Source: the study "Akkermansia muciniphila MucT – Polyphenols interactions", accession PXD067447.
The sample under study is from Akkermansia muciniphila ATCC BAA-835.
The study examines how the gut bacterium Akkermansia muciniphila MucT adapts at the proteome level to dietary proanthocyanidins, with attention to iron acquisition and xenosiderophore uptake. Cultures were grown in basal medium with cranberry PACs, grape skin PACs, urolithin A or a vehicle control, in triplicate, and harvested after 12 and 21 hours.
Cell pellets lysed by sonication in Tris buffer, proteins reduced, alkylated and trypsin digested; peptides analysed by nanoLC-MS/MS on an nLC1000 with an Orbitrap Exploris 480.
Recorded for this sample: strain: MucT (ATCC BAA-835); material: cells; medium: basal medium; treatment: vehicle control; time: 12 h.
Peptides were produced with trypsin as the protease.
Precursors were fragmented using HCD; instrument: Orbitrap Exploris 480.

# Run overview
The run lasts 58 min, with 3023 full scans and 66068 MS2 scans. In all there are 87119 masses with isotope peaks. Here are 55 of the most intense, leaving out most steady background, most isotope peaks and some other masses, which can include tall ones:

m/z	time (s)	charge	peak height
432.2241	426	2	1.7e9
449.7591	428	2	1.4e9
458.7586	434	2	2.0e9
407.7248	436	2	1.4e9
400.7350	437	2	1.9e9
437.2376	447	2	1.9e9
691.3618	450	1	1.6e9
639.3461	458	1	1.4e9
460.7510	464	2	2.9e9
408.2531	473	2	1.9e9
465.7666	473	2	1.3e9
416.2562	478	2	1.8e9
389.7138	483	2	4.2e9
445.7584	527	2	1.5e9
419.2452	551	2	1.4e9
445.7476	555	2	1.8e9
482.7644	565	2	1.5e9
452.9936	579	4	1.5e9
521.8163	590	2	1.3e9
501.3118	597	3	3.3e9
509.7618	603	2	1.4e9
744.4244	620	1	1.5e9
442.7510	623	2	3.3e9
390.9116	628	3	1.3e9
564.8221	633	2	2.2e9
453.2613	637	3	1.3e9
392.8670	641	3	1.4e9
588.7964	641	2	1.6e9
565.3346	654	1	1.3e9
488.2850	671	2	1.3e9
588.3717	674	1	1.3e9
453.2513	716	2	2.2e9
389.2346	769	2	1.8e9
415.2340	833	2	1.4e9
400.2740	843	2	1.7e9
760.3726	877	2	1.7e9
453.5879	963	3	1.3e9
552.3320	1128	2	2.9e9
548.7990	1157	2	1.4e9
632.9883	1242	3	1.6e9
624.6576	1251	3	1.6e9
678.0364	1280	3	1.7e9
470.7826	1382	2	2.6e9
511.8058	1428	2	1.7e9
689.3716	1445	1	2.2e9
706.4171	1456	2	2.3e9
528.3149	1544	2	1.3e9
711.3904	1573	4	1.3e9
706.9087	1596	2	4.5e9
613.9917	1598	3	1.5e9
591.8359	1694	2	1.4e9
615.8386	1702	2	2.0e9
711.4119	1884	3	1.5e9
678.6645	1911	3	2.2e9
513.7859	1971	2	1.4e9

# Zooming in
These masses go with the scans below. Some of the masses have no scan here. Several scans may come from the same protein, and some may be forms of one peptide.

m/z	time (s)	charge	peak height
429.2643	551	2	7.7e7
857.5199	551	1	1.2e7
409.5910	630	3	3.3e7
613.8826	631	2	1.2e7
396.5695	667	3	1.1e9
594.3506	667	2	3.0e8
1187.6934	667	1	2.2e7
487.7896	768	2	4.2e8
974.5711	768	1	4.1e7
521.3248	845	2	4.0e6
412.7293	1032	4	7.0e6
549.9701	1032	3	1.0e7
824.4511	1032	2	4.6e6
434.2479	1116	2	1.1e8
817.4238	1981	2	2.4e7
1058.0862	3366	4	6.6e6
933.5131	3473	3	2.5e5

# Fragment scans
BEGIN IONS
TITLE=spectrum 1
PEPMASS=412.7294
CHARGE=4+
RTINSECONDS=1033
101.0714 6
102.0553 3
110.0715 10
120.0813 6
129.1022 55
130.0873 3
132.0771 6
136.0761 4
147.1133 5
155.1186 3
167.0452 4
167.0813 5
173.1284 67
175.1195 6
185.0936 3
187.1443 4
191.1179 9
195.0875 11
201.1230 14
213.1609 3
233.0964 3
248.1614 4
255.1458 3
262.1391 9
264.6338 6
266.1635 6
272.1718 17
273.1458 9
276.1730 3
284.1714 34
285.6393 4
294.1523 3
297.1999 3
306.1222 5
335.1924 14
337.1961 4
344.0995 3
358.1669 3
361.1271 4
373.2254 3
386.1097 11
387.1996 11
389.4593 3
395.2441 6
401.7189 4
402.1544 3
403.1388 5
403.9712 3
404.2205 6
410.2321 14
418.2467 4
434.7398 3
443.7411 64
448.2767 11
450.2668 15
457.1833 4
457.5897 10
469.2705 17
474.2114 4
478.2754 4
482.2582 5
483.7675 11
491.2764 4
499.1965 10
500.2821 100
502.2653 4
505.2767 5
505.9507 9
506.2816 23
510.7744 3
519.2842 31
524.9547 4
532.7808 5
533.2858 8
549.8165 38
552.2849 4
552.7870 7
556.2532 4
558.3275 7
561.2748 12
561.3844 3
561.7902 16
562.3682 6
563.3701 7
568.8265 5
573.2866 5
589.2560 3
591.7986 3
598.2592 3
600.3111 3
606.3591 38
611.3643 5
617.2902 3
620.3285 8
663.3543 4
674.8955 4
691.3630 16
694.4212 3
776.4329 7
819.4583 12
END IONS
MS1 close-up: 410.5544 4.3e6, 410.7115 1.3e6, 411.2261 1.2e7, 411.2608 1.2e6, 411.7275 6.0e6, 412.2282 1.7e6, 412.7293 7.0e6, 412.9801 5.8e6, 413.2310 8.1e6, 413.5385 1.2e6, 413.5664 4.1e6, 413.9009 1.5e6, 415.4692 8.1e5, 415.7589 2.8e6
Interpreted peaks:
175.12	y1 +R
272.17	y2 +P
373.23	y3 +T
502.27	y4 +E
617.29	y5 +D
387.20	y6++ +R
443.74	y7++ +I
500.28	y8++ +L
549.82	y9++ +V
606.36	y10++ +L
674.90	y11++ +H
450.27	y11+++
469.27	y12+++ +G
255.15	y2-NH3
434.74	y7-H2O++
491.28	y8-H2O++
101.07	Imm-Q
102.06	Imm-E
110.07	Imm-H
ID: NQGHLVLIRDETPR [confident, 99%]
Source protein: histidine kinase (Amuc_0311, B2UMU7)

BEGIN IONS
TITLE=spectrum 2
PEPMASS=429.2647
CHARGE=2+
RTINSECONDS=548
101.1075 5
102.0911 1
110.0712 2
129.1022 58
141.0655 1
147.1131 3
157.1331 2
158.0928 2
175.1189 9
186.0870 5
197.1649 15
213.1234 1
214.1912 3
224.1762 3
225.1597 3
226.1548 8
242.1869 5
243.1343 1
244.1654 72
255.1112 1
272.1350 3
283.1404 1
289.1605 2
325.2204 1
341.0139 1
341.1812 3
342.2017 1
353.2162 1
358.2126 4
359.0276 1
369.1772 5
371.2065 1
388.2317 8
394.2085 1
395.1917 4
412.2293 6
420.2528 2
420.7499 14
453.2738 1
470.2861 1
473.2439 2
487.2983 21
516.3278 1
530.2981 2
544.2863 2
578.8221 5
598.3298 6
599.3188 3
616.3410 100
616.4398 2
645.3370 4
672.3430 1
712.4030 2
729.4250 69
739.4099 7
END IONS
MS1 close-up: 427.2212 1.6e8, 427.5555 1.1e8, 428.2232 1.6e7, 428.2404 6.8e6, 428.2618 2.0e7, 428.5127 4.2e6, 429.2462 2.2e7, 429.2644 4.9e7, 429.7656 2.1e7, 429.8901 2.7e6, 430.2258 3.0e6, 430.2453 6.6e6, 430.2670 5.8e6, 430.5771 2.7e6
Interpreted peaks:
175.12	y1 +R
289.16	y2 +N
388.23	y3 +V
487.30	y4 +V
616.34	y5 +E
729.43	y6 +I
242.19	b2 +KI
158.09	y1-NH3
272.14	y2-NH3
371.21	y3-NH3
598.33	y5-H2O
599.32	y5-NH3
712.40	y6-NH3
224.18	b2-H2O
225.16	b2-NH3
353.22	b3-H2O
453.27	b4-NH3
101.11	a1
214.19	a2
420.75	parent-NH3++
243.13	internal IE
342.20	internal IEV
ID: KIEVVNR [confident, 99%]
Source protein: Large ribosomal subunit protein bL19 (rplS, B2UM93)

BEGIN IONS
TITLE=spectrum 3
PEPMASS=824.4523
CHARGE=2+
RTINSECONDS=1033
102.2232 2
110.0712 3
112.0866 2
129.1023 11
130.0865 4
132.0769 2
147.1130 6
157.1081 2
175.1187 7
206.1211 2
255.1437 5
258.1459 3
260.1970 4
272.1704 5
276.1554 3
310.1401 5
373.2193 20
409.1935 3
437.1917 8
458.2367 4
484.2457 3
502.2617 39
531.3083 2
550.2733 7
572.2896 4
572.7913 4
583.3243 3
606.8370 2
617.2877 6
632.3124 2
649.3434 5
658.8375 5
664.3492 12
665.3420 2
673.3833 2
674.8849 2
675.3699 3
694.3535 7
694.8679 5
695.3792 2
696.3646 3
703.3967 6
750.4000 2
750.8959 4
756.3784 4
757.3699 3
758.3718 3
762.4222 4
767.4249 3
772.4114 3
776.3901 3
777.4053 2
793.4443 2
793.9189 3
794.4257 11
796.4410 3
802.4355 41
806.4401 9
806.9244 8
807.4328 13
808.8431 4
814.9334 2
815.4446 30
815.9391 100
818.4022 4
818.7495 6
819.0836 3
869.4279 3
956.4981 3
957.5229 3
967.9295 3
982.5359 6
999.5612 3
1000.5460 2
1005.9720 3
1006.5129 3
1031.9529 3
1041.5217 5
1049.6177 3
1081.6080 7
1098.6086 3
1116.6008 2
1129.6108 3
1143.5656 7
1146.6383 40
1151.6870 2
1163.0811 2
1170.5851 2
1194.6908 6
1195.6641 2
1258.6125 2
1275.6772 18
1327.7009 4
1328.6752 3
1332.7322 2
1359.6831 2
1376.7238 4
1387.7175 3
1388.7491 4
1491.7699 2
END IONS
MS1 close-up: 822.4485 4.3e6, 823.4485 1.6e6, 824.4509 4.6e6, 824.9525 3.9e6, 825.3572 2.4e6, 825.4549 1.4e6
The same neutral mass as scan 1, in a different charge state and at about the same time. Shared peaks include that scan's y1, y2, y3, y4, y5 and y11++.
Interpreted peaks:
175.12	y1 +R
272.17	y2 +P
373.22	y3 +T
502.26	y4 +E
617.29	y5 +D
999.56	y8 +LIR
1098.61	y9 +V
674.88	y11++ +HL
703.40	y12++ +G
767.42	y13++ +Q
437.19	b4
550.27	b5 +L
649.34	b6 +V
762.42	b7 +L
1146.64	b10 +IRD
1275.68	b11 +E
1376.72	b12 +T
157.11	y1-H2O
255.14	y2-NH3
484.25	y4-H2O
982.54	y8-NH3
1081.61	y9-NH3
1194.69	y10-NH3
1388.75	y12-NH3
632.31	b6-NH3
1129.61	b10-NH3
1359.68	b12-NH3
409.19	a4
815.44	parent-H2O++
815.94	parent-NH3++
110.07	Imm-H
112.09	Imm-R-NH3
ID: NQGHLVLIRDETPR [confident, 99%]
Source protein: histidine kinase (Amuc_0311, B2UMU7)

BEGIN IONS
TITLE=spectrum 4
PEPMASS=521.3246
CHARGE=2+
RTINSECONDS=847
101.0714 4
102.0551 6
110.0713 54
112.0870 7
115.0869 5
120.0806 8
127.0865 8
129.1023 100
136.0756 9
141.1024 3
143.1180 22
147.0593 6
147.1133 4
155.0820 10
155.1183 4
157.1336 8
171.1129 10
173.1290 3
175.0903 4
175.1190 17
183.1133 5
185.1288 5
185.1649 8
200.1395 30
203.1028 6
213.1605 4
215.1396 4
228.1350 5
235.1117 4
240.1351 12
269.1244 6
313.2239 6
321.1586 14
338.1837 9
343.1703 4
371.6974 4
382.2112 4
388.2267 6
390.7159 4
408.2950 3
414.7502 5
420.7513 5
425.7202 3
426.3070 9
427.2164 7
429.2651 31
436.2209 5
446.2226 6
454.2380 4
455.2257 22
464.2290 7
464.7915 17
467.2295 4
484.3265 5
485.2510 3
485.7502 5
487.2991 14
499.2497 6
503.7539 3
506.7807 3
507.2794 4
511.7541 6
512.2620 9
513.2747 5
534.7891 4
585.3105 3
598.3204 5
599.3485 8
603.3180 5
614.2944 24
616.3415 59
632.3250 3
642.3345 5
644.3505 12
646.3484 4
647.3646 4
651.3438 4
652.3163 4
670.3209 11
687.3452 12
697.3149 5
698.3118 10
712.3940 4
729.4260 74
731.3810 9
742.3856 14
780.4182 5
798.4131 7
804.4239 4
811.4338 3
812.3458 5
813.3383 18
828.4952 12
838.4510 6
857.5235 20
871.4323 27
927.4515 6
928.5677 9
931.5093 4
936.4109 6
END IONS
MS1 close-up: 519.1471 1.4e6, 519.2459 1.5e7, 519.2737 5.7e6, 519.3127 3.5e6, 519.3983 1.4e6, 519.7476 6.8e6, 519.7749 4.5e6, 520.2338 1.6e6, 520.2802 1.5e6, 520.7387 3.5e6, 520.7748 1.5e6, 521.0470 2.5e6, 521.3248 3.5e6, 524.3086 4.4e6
Relative to scan 2, the neutral mass is about 184.12 Da heavier. Recurring here: that scan's y1, y3, y4, y5 and y6. Shifted by that mass: that scan's b2 to 426.31 (b4 here).
Interpreted peaks:
175.12	y1 +R
388.23	y3 +VN
487.30	y4 +V
616.34	y5 +E
729.43	y6 +I
857.52	y7 +K
429.27	y7++
928.57	y8 +A
185.13	b2 +IA
313.22	b3 +K
426.31	b4 +I
712.39	y6-NH3
420.75	y7-NH3++
408.30	b4-H2O
157.13	a2
102.06	Imm-E
112.09	Imm-R-NH3
ID: IAKIEVVNR [confident, 99%]
Source protein: Large ribosomal subunit protein bL19 (rplS, B2UM93)

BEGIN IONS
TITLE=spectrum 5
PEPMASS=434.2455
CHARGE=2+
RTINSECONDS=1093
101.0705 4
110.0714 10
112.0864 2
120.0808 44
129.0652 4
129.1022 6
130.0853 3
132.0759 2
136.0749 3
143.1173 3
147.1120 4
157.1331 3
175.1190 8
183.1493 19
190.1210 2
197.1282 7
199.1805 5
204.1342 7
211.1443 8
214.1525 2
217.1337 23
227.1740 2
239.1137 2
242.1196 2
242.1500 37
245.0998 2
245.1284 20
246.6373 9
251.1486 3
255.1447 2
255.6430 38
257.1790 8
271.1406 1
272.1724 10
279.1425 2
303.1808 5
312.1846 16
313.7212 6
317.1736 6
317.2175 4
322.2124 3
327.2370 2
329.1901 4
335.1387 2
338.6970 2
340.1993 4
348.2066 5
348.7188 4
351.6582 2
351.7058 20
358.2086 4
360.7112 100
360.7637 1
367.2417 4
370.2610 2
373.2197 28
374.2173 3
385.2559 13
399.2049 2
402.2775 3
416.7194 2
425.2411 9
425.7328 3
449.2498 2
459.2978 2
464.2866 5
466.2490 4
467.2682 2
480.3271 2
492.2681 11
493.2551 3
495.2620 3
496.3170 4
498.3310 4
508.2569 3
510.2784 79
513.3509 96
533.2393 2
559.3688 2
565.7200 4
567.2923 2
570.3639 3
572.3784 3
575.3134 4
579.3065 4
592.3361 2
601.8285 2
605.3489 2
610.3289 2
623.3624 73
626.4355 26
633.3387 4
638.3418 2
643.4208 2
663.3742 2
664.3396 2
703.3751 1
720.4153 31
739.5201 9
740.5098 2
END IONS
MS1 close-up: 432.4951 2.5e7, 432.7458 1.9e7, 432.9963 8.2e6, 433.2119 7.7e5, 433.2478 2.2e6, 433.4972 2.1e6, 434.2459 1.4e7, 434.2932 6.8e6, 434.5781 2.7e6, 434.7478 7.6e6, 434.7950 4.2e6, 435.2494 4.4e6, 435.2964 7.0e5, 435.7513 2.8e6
Interpreted peaks:
175.12	y1 +R
272.17	y2 +P
373.22	y3 +T
510.28	y4 +H
255.64	y4++
623.36	y5 +L
312.18	y5++
720.42	y6 +P
360.71	y6++
245.13	b2 +FP
358.21	b3 +L
255.14	y2-NH3
492.27	y4-H2O
493.26	y4-NH3
246.64	y4-H2O++
605.35	y5-H2O
303.18	y5-H2O++
351.71	y6-H2O++
340.20	b3-H2O
217.13	a2
425.24	parent-H2O++
425.73	parent-NH3++
183.15	internal PL-CO
211.14	internal PL
239.11	internal HT
251.15	internal LH
449.25	internal PLHT
110.07	Imm-H
112.09	Imm-R-NH3
120.08	Imm-F
ID: FPLHTPR [confident, 99%]
Source protein: Large ribosomal subunit protein bL19 (rplS, B2UM93)

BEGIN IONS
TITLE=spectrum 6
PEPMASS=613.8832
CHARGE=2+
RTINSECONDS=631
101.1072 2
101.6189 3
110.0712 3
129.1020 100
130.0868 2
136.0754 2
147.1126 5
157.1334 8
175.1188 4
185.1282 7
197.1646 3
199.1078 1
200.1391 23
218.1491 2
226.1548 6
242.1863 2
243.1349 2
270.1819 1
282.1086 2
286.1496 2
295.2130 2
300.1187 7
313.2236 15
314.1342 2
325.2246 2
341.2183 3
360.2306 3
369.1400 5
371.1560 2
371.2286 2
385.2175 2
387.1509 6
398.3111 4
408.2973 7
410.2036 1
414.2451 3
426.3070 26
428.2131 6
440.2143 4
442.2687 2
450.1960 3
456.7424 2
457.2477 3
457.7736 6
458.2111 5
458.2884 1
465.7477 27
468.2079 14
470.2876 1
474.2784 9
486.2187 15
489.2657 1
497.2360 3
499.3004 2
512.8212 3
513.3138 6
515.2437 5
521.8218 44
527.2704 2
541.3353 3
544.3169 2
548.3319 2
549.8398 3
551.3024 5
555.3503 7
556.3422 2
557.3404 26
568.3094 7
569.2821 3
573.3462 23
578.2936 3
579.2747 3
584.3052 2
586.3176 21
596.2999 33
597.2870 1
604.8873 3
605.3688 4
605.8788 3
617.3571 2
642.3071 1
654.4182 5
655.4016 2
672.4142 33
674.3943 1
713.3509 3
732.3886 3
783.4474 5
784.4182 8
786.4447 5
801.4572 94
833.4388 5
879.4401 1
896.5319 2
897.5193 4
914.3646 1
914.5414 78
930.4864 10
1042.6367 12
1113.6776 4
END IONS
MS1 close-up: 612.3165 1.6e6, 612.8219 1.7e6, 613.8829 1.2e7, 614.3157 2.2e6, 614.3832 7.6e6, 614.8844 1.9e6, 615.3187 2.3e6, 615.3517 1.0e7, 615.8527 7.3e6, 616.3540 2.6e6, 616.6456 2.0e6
Against scan 4, this peptide measures about 185.12 Da heavier. Shared peaks include scan 4's b2, b3 and b4. Shifted by that mass: scan 4's y3 to 573.35 (y5 here), y4 to 672.41 (y6 here), y5 to 801.46 (y7 here), y6 to 914.54 (y8 here), y7 to 1042.64 (y9 here).
Interpreted peaks:
147.11	y1 +K
474.28	y4 +NRG
573.35	y5 +V
672.41	y6 +V
801.46	y7 +E
914.54	y8 +I
457.77	y8++
1042.64	y9 +K
521.82	y9++
1113.68	y10 +A
557.34	y10++
185.13	b2 +IA
313.22	b3 +K
426.31	b4 +I
555.35	b5 +E
654.42	b6 +V
129.10	y1-H2O
130.09	y1-NH3
457.25	y4-NH3
783.45	y7-H2O
896.53	y8-H2O
897.52	y8-NH3
512.82	y9-H2O++
513.31	y9-NH3++
548.33	y10-H2O++
295.21	b3-H2O
408.30	b4-H2O
157.13	a2
398.31	a4
605.37	parent-NH3++
200.14	internal AK
242.19	internal KI
243.13	internal IE
371.23	internal KIE
442.27	internal AKIE
101.11	Imm-K
ID: IAKIEVVNRGK [confident, 99%]
Source protein: Large ribosomal subunit protein bL19 (rplS, B2UM93)

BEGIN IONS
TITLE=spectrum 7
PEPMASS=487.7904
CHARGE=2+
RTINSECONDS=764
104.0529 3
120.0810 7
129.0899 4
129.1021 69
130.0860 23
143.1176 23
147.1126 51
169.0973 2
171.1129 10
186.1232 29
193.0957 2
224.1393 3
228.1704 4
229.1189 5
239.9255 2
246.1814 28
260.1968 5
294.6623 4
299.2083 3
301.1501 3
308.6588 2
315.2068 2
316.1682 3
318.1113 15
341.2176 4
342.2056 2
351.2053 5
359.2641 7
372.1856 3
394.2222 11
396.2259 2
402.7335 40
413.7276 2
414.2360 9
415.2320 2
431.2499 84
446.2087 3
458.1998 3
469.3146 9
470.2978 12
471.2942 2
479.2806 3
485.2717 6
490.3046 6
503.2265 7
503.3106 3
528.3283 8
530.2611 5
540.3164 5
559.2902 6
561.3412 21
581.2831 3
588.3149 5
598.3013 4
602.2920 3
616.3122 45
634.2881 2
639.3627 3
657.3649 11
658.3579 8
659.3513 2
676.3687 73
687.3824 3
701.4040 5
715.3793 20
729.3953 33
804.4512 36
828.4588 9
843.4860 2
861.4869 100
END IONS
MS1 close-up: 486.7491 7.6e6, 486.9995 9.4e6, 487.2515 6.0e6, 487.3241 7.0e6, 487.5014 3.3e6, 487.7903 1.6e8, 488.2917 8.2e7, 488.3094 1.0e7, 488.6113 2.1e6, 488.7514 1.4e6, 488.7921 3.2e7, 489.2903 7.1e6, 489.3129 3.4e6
Interpreted peaks:
147.11	y1 +K
246.18	y2 +V
359.26	y3 +I
490.30	y4 +M
561.34	y5 +A
676.37	y6 +D
402.73	y7++ +K
861.49	y8 +G
431.25	y8++
171.11	b2 +IG
299.21	b3 +K
414.24	b4 +D
485.27	b5 +A
616.31	b6 +M
308.66	b6++
729.40	b7 +I
828.46	b8 +V
129.10	y1-H2O
130.09	y1-NH3
228.17	y2-H2O
658.36	y6-H2O
659.35	y6-NH3
394.22	y7-NH3++
843.49	y8-H2O
396.23	b4-H2O
598.30	b6-H2O
143.12	a2
588.31	a6
701.40	a7
479.28	parent-NH3++
186.12	internal GK
301.15	internal GKD
316.17	internal AMI
318.11	internal DAM
372.19	internal GKDA
446.21	internal KDAM
104.05	Imm-M
ID: IGKDAMIVK [confident, 99%]
Source protein: Large ribosomal subunit protein bL19 (rplS, B2UM93)

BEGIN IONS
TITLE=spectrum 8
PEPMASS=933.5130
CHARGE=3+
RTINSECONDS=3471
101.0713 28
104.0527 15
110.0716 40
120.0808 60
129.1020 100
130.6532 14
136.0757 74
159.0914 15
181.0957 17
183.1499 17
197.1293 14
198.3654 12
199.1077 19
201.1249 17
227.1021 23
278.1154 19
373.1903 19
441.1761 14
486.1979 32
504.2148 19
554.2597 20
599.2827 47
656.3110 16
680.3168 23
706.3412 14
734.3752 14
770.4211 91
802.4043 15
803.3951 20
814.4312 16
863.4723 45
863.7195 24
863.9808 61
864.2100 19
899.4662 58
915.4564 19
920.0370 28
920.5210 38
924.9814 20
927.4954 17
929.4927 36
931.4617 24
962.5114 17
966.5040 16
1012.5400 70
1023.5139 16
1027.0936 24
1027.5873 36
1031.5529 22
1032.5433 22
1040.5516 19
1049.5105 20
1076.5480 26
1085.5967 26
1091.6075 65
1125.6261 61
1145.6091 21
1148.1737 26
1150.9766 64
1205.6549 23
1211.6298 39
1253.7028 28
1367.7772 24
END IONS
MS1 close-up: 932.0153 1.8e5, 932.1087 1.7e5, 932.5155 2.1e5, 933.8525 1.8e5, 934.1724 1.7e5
Interpreted peaks:
770.42	y6
899.47	y7 +E
1012.54	y8 +L
1125.63	y9 +L
1253.70	y10 +K
863.47	y14++
920.04	y15++ +L
1027.09	y17++ +TI
1091.61	y18++ +E
1148.17	y19++ +I
227.10	b2 +EP
504.21	b4 +YN
486.20	b4-H2O
599.28	b5-H2O
199.11	a2
927.50	parent-H2O+++
101.07	Imm-Q
104.05	Imm-M
136.08	Imm-Y
863.98	y14++ M+1
1027.59	y17++ M+1
ID: EPYNIETILMEVLKLLEPEIQQR [probable, 90%]
Source protein: histidine kinase (Amuc_0311, B2UMU7)

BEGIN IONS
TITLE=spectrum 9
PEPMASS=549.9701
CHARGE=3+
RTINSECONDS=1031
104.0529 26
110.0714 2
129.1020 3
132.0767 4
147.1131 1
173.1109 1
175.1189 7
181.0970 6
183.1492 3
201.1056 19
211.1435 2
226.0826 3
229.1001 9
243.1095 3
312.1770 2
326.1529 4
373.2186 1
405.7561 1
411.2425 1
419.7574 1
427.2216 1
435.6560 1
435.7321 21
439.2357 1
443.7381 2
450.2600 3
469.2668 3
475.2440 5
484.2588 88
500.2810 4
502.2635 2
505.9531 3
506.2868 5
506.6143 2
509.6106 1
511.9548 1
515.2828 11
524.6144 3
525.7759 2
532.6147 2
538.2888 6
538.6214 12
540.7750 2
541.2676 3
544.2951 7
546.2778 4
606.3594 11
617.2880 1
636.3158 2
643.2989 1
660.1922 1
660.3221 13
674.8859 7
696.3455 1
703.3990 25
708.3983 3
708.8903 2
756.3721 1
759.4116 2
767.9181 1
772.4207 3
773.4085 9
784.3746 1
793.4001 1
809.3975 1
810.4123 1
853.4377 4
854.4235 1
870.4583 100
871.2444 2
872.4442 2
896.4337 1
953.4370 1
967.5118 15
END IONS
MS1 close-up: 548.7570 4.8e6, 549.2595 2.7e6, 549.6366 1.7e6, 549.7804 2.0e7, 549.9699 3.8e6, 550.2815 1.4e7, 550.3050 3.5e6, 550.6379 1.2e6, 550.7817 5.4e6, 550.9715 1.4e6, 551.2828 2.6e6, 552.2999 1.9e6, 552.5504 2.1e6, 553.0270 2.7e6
The same neutral mass as scan 1, in a different charge state and at about the same time. The peaks in common include scan 1's y4, y5, y7++, y8++, y10++, y11++, y11+++ and y12+++.
Interpreted peaks:
175.12	y1 +R
373.22	y3 +TP
502.26	y4 +E
617.29	y5 +D
443.74	y7++ +IR
500.28	y8++ +L
606.36	y10++ +LV
674.89	y11++ +H
450.26	y11+++
703.40	y12++ +G
469.27	y12+++
511.95	y13+++ +Q
243.11	b2 +NQ
756.37	y6-NH3
226.08	b2-NH3
544.30	parent-NH3+++
110.07	Imm-H
ID: NQGHLVLIRDETPR [confident, 99%]
Source protein: histidine kinase (Amuc_0311, B2UMU7)
Likely co-fragmented peptide: MPPLNAYHR, charge 2, m/z 549.78; its peaks: b2 229.10, y2 312.18, b3 326.15, b4 439.24, y3 475.24, y4 546.28, y5 660.32, y6 773.41, y7 870.46, y8 967.51

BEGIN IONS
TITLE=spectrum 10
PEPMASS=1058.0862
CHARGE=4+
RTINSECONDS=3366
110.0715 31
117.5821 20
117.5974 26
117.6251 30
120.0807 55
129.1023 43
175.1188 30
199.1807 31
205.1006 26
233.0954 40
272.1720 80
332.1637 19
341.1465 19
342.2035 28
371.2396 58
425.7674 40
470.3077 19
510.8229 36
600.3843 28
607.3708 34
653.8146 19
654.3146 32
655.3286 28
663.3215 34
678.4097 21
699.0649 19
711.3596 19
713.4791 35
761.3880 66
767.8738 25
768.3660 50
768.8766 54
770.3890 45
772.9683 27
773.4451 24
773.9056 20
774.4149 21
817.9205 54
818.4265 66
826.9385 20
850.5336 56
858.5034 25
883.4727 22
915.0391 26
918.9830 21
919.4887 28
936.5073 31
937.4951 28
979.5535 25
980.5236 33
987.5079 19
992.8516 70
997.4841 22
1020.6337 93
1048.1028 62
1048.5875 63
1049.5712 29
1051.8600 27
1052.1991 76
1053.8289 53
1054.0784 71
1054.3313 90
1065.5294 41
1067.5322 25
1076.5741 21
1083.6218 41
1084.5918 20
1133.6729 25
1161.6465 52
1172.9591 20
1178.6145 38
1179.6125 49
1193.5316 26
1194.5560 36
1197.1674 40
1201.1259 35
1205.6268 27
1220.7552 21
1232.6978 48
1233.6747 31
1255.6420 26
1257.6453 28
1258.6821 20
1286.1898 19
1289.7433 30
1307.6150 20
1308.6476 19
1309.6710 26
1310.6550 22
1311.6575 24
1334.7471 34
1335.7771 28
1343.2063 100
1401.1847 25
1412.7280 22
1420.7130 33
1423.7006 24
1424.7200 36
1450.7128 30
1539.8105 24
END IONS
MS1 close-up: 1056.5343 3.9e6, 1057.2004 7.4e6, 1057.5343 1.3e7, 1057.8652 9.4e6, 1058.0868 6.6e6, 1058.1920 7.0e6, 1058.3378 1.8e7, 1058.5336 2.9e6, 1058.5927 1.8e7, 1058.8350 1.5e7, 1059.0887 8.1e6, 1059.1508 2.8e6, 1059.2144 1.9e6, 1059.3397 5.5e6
Interpreted peaks:
175.12	y1 +R
600.38	y5
713.48	y6 +L
850.53	y7 +H
425.77	y7++
1020.63	y9 +GL
510.82	y9++
1220.76	y11 +SI
772.97	y14++ +PLN
858.50	y16++ +GN
915.04	y17++ +I
979.55	y18++ +E
1048.10	y19++ +H
699.06	y19+++
1083.62	y20++ +A
1161.65	y22++ +GV
1197.17	y23++ +A
1232.70	y24++ +A
663.32	b12++
770.39	b14++ +LT
826.94	b15++ +L
883.47	b16++ +L
918.98	b17++ +A
1201.13	b23++
1257.65	b24++ +I
1286.19	b25++ +G
1343.21	b26++ +N
1172.96	b34+++
1307.62	b12-H2O
654.31	b12-H2O++
1420.71	b13-H2O
711.36	b13-NH3++
761.39	b14-H2O++
817.92	b15-H2O++
818.43	b15-NH3++
1539.81	b30-H2O++
1053.83	parent-NH3++++
110.07	Imm-H
919.49	b17++ M+1
1054.08	parent-NH3++++ M+1
1054.33	parent-NH3++++ M+2
ID: NAENLEAERLNALTLLAAGVAHEIGNPLNSIGLHLQLLAR [likely, 65%] or NAENIEAERLNALTLLAAGVAHEIGNPLNSIGLHLQLLAR [unlikely, 25%]
Source protein: histidine kinase (Amuc_0311, B2UMU7)

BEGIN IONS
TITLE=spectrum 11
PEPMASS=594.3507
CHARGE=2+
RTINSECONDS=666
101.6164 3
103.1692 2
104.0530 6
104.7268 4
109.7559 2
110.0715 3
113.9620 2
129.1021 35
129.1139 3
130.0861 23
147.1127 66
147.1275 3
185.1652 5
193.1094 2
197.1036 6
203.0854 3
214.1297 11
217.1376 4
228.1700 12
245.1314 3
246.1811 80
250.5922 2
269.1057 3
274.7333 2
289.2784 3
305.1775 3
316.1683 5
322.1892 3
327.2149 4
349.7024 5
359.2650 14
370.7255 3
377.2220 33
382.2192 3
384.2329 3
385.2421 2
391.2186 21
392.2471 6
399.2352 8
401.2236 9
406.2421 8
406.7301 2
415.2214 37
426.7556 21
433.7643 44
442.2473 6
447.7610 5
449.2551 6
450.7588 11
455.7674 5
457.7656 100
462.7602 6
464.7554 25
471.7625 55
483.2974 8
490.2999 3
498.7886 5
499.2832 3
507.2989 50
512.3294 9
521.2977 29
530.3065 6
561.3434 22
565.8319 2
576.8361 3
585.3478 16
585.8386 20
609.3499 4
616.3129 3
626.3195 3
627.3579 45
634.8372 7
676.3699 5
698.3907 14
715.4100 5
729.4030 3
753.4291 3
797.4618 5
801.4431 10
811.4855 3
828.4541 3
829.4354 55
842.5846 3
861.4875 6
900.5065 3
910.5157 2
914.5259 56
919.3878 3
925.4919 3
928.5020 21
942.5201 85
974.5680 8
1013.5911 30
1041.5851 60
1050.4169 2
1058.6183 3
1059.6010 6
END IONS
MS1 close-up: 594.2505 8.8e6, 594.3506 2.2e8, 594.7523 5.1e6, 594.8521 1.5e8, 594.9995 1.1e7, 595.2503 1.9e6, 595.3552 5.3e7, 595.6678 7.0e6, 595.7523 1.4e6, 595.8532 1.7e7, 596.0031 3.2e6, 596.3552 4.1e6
Compared with scan 7, the neutral mass is about 213.12 Da heavier. The peaks in common include that scan's y1, y2, y3, y4, y5, y6 and y8. Moved by the same mass: that scan's b2 to 384.23 (b4 here), b3 to 512.33 (b5 here), b4 to 627.36 (b6 here), b5 to 698.39 (b7 here), b6 to 829.44 (b8 here).
Interpreted peaks:
147.11	y1 +K
246.18	y2 +V
359.27	y3 +I
490.30	y4 +M
561.34	y5 +A
676.37	y6 +D
861.49	y8 +GK
974.57	y9 +I
214.13	b2 +GR
327.21	b3 +I
384.23	b4 +G
512.33	b5 +K
627.36	b6 +D
698.39	b7 +A
349.70	b7++
829.44	b8 +M
415.22	b8++
942.52	b9 +I
471.76	b9++
1041.59	b10 +V
521.30	b10++
129.10	y1-H2O
130.09	y1-NH3
228.17	y2-H2O
197.10	b2-NH3
609.35	b6-H2O
305.18	b6-H2O++
925.49	b9-NH3
462.76	b9-H2O++
801.44	a8
914.53	a9
1013.59	a10
585.35	parent-H2O++
585.84	parent-NH3++
203.09	internal AM
217.14	internal MI-CO
245.13	internal MI
316.17	internal AMI
104.05	Imm-M
129.11	Imm-R
ID: GRIGKDAMIVK [confident, 99%]
Source protein: Large ribosomal subunit protein bL19 (rplS, B2UM93)

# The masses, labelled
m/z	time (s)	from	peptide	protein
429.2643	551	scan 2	KIEVVNR	rplS
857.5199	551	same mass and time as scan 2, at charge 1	KIEVVNR	rplS
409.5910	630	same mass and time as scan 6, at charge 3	IAKIEVVNRGK	rplS
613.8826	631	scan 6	IAKIEVVNRGK	rplS
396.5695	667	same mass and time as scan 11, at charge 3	GRIGKDAMIVK	rplS
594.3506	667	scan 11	GRIGKDAMIVK	rplS
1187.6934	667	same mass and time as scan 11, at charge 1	GRIGKDAMIVK	rplS
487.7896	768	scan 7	IGKDAMIVK	rplS
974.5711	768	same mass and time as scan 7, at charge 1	IGKDAMIVK	rplS
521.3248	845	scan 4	IAKIEVVNR	rplS
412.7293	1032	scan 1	NQGHLVLIRDETPR	histidine kinase (B2UMU7)
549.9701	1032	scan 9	NQGHLVLIRDETPR	histidine kinase (B2UMU7)
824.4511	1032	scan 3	NQGHLVLIRDETPR	histidine kinase (B2UMU7)
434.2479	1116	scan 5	FPLHTPR	rplS
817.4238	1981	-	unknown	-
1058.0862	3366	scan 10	NAENLEAERLNALTLLAAGVAHEIGNPLNSIGLHLQLLAR (I or L uncertain)	histidine kinase (B2UMU7)
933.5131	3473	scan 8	EPYNIETILMEVLKLLEPEIQQR	histidine kinase (B2UMU7)

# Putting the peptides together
- Scans 1, 3, 8, 9 and 10: 3 peptides of histidine kinase (Amuc_0311, B2UMU7). These scans cover residues 123-136, 140-179 and 225-247 of its 383 residues.
- Scans 2, 4, 5, 6, 7 and 11: 6 peptides of Large ribosomal subunit protein bL19 (rplS, B2UM93). These scans cover residues 73-90 and 101-111 of its 115 residues.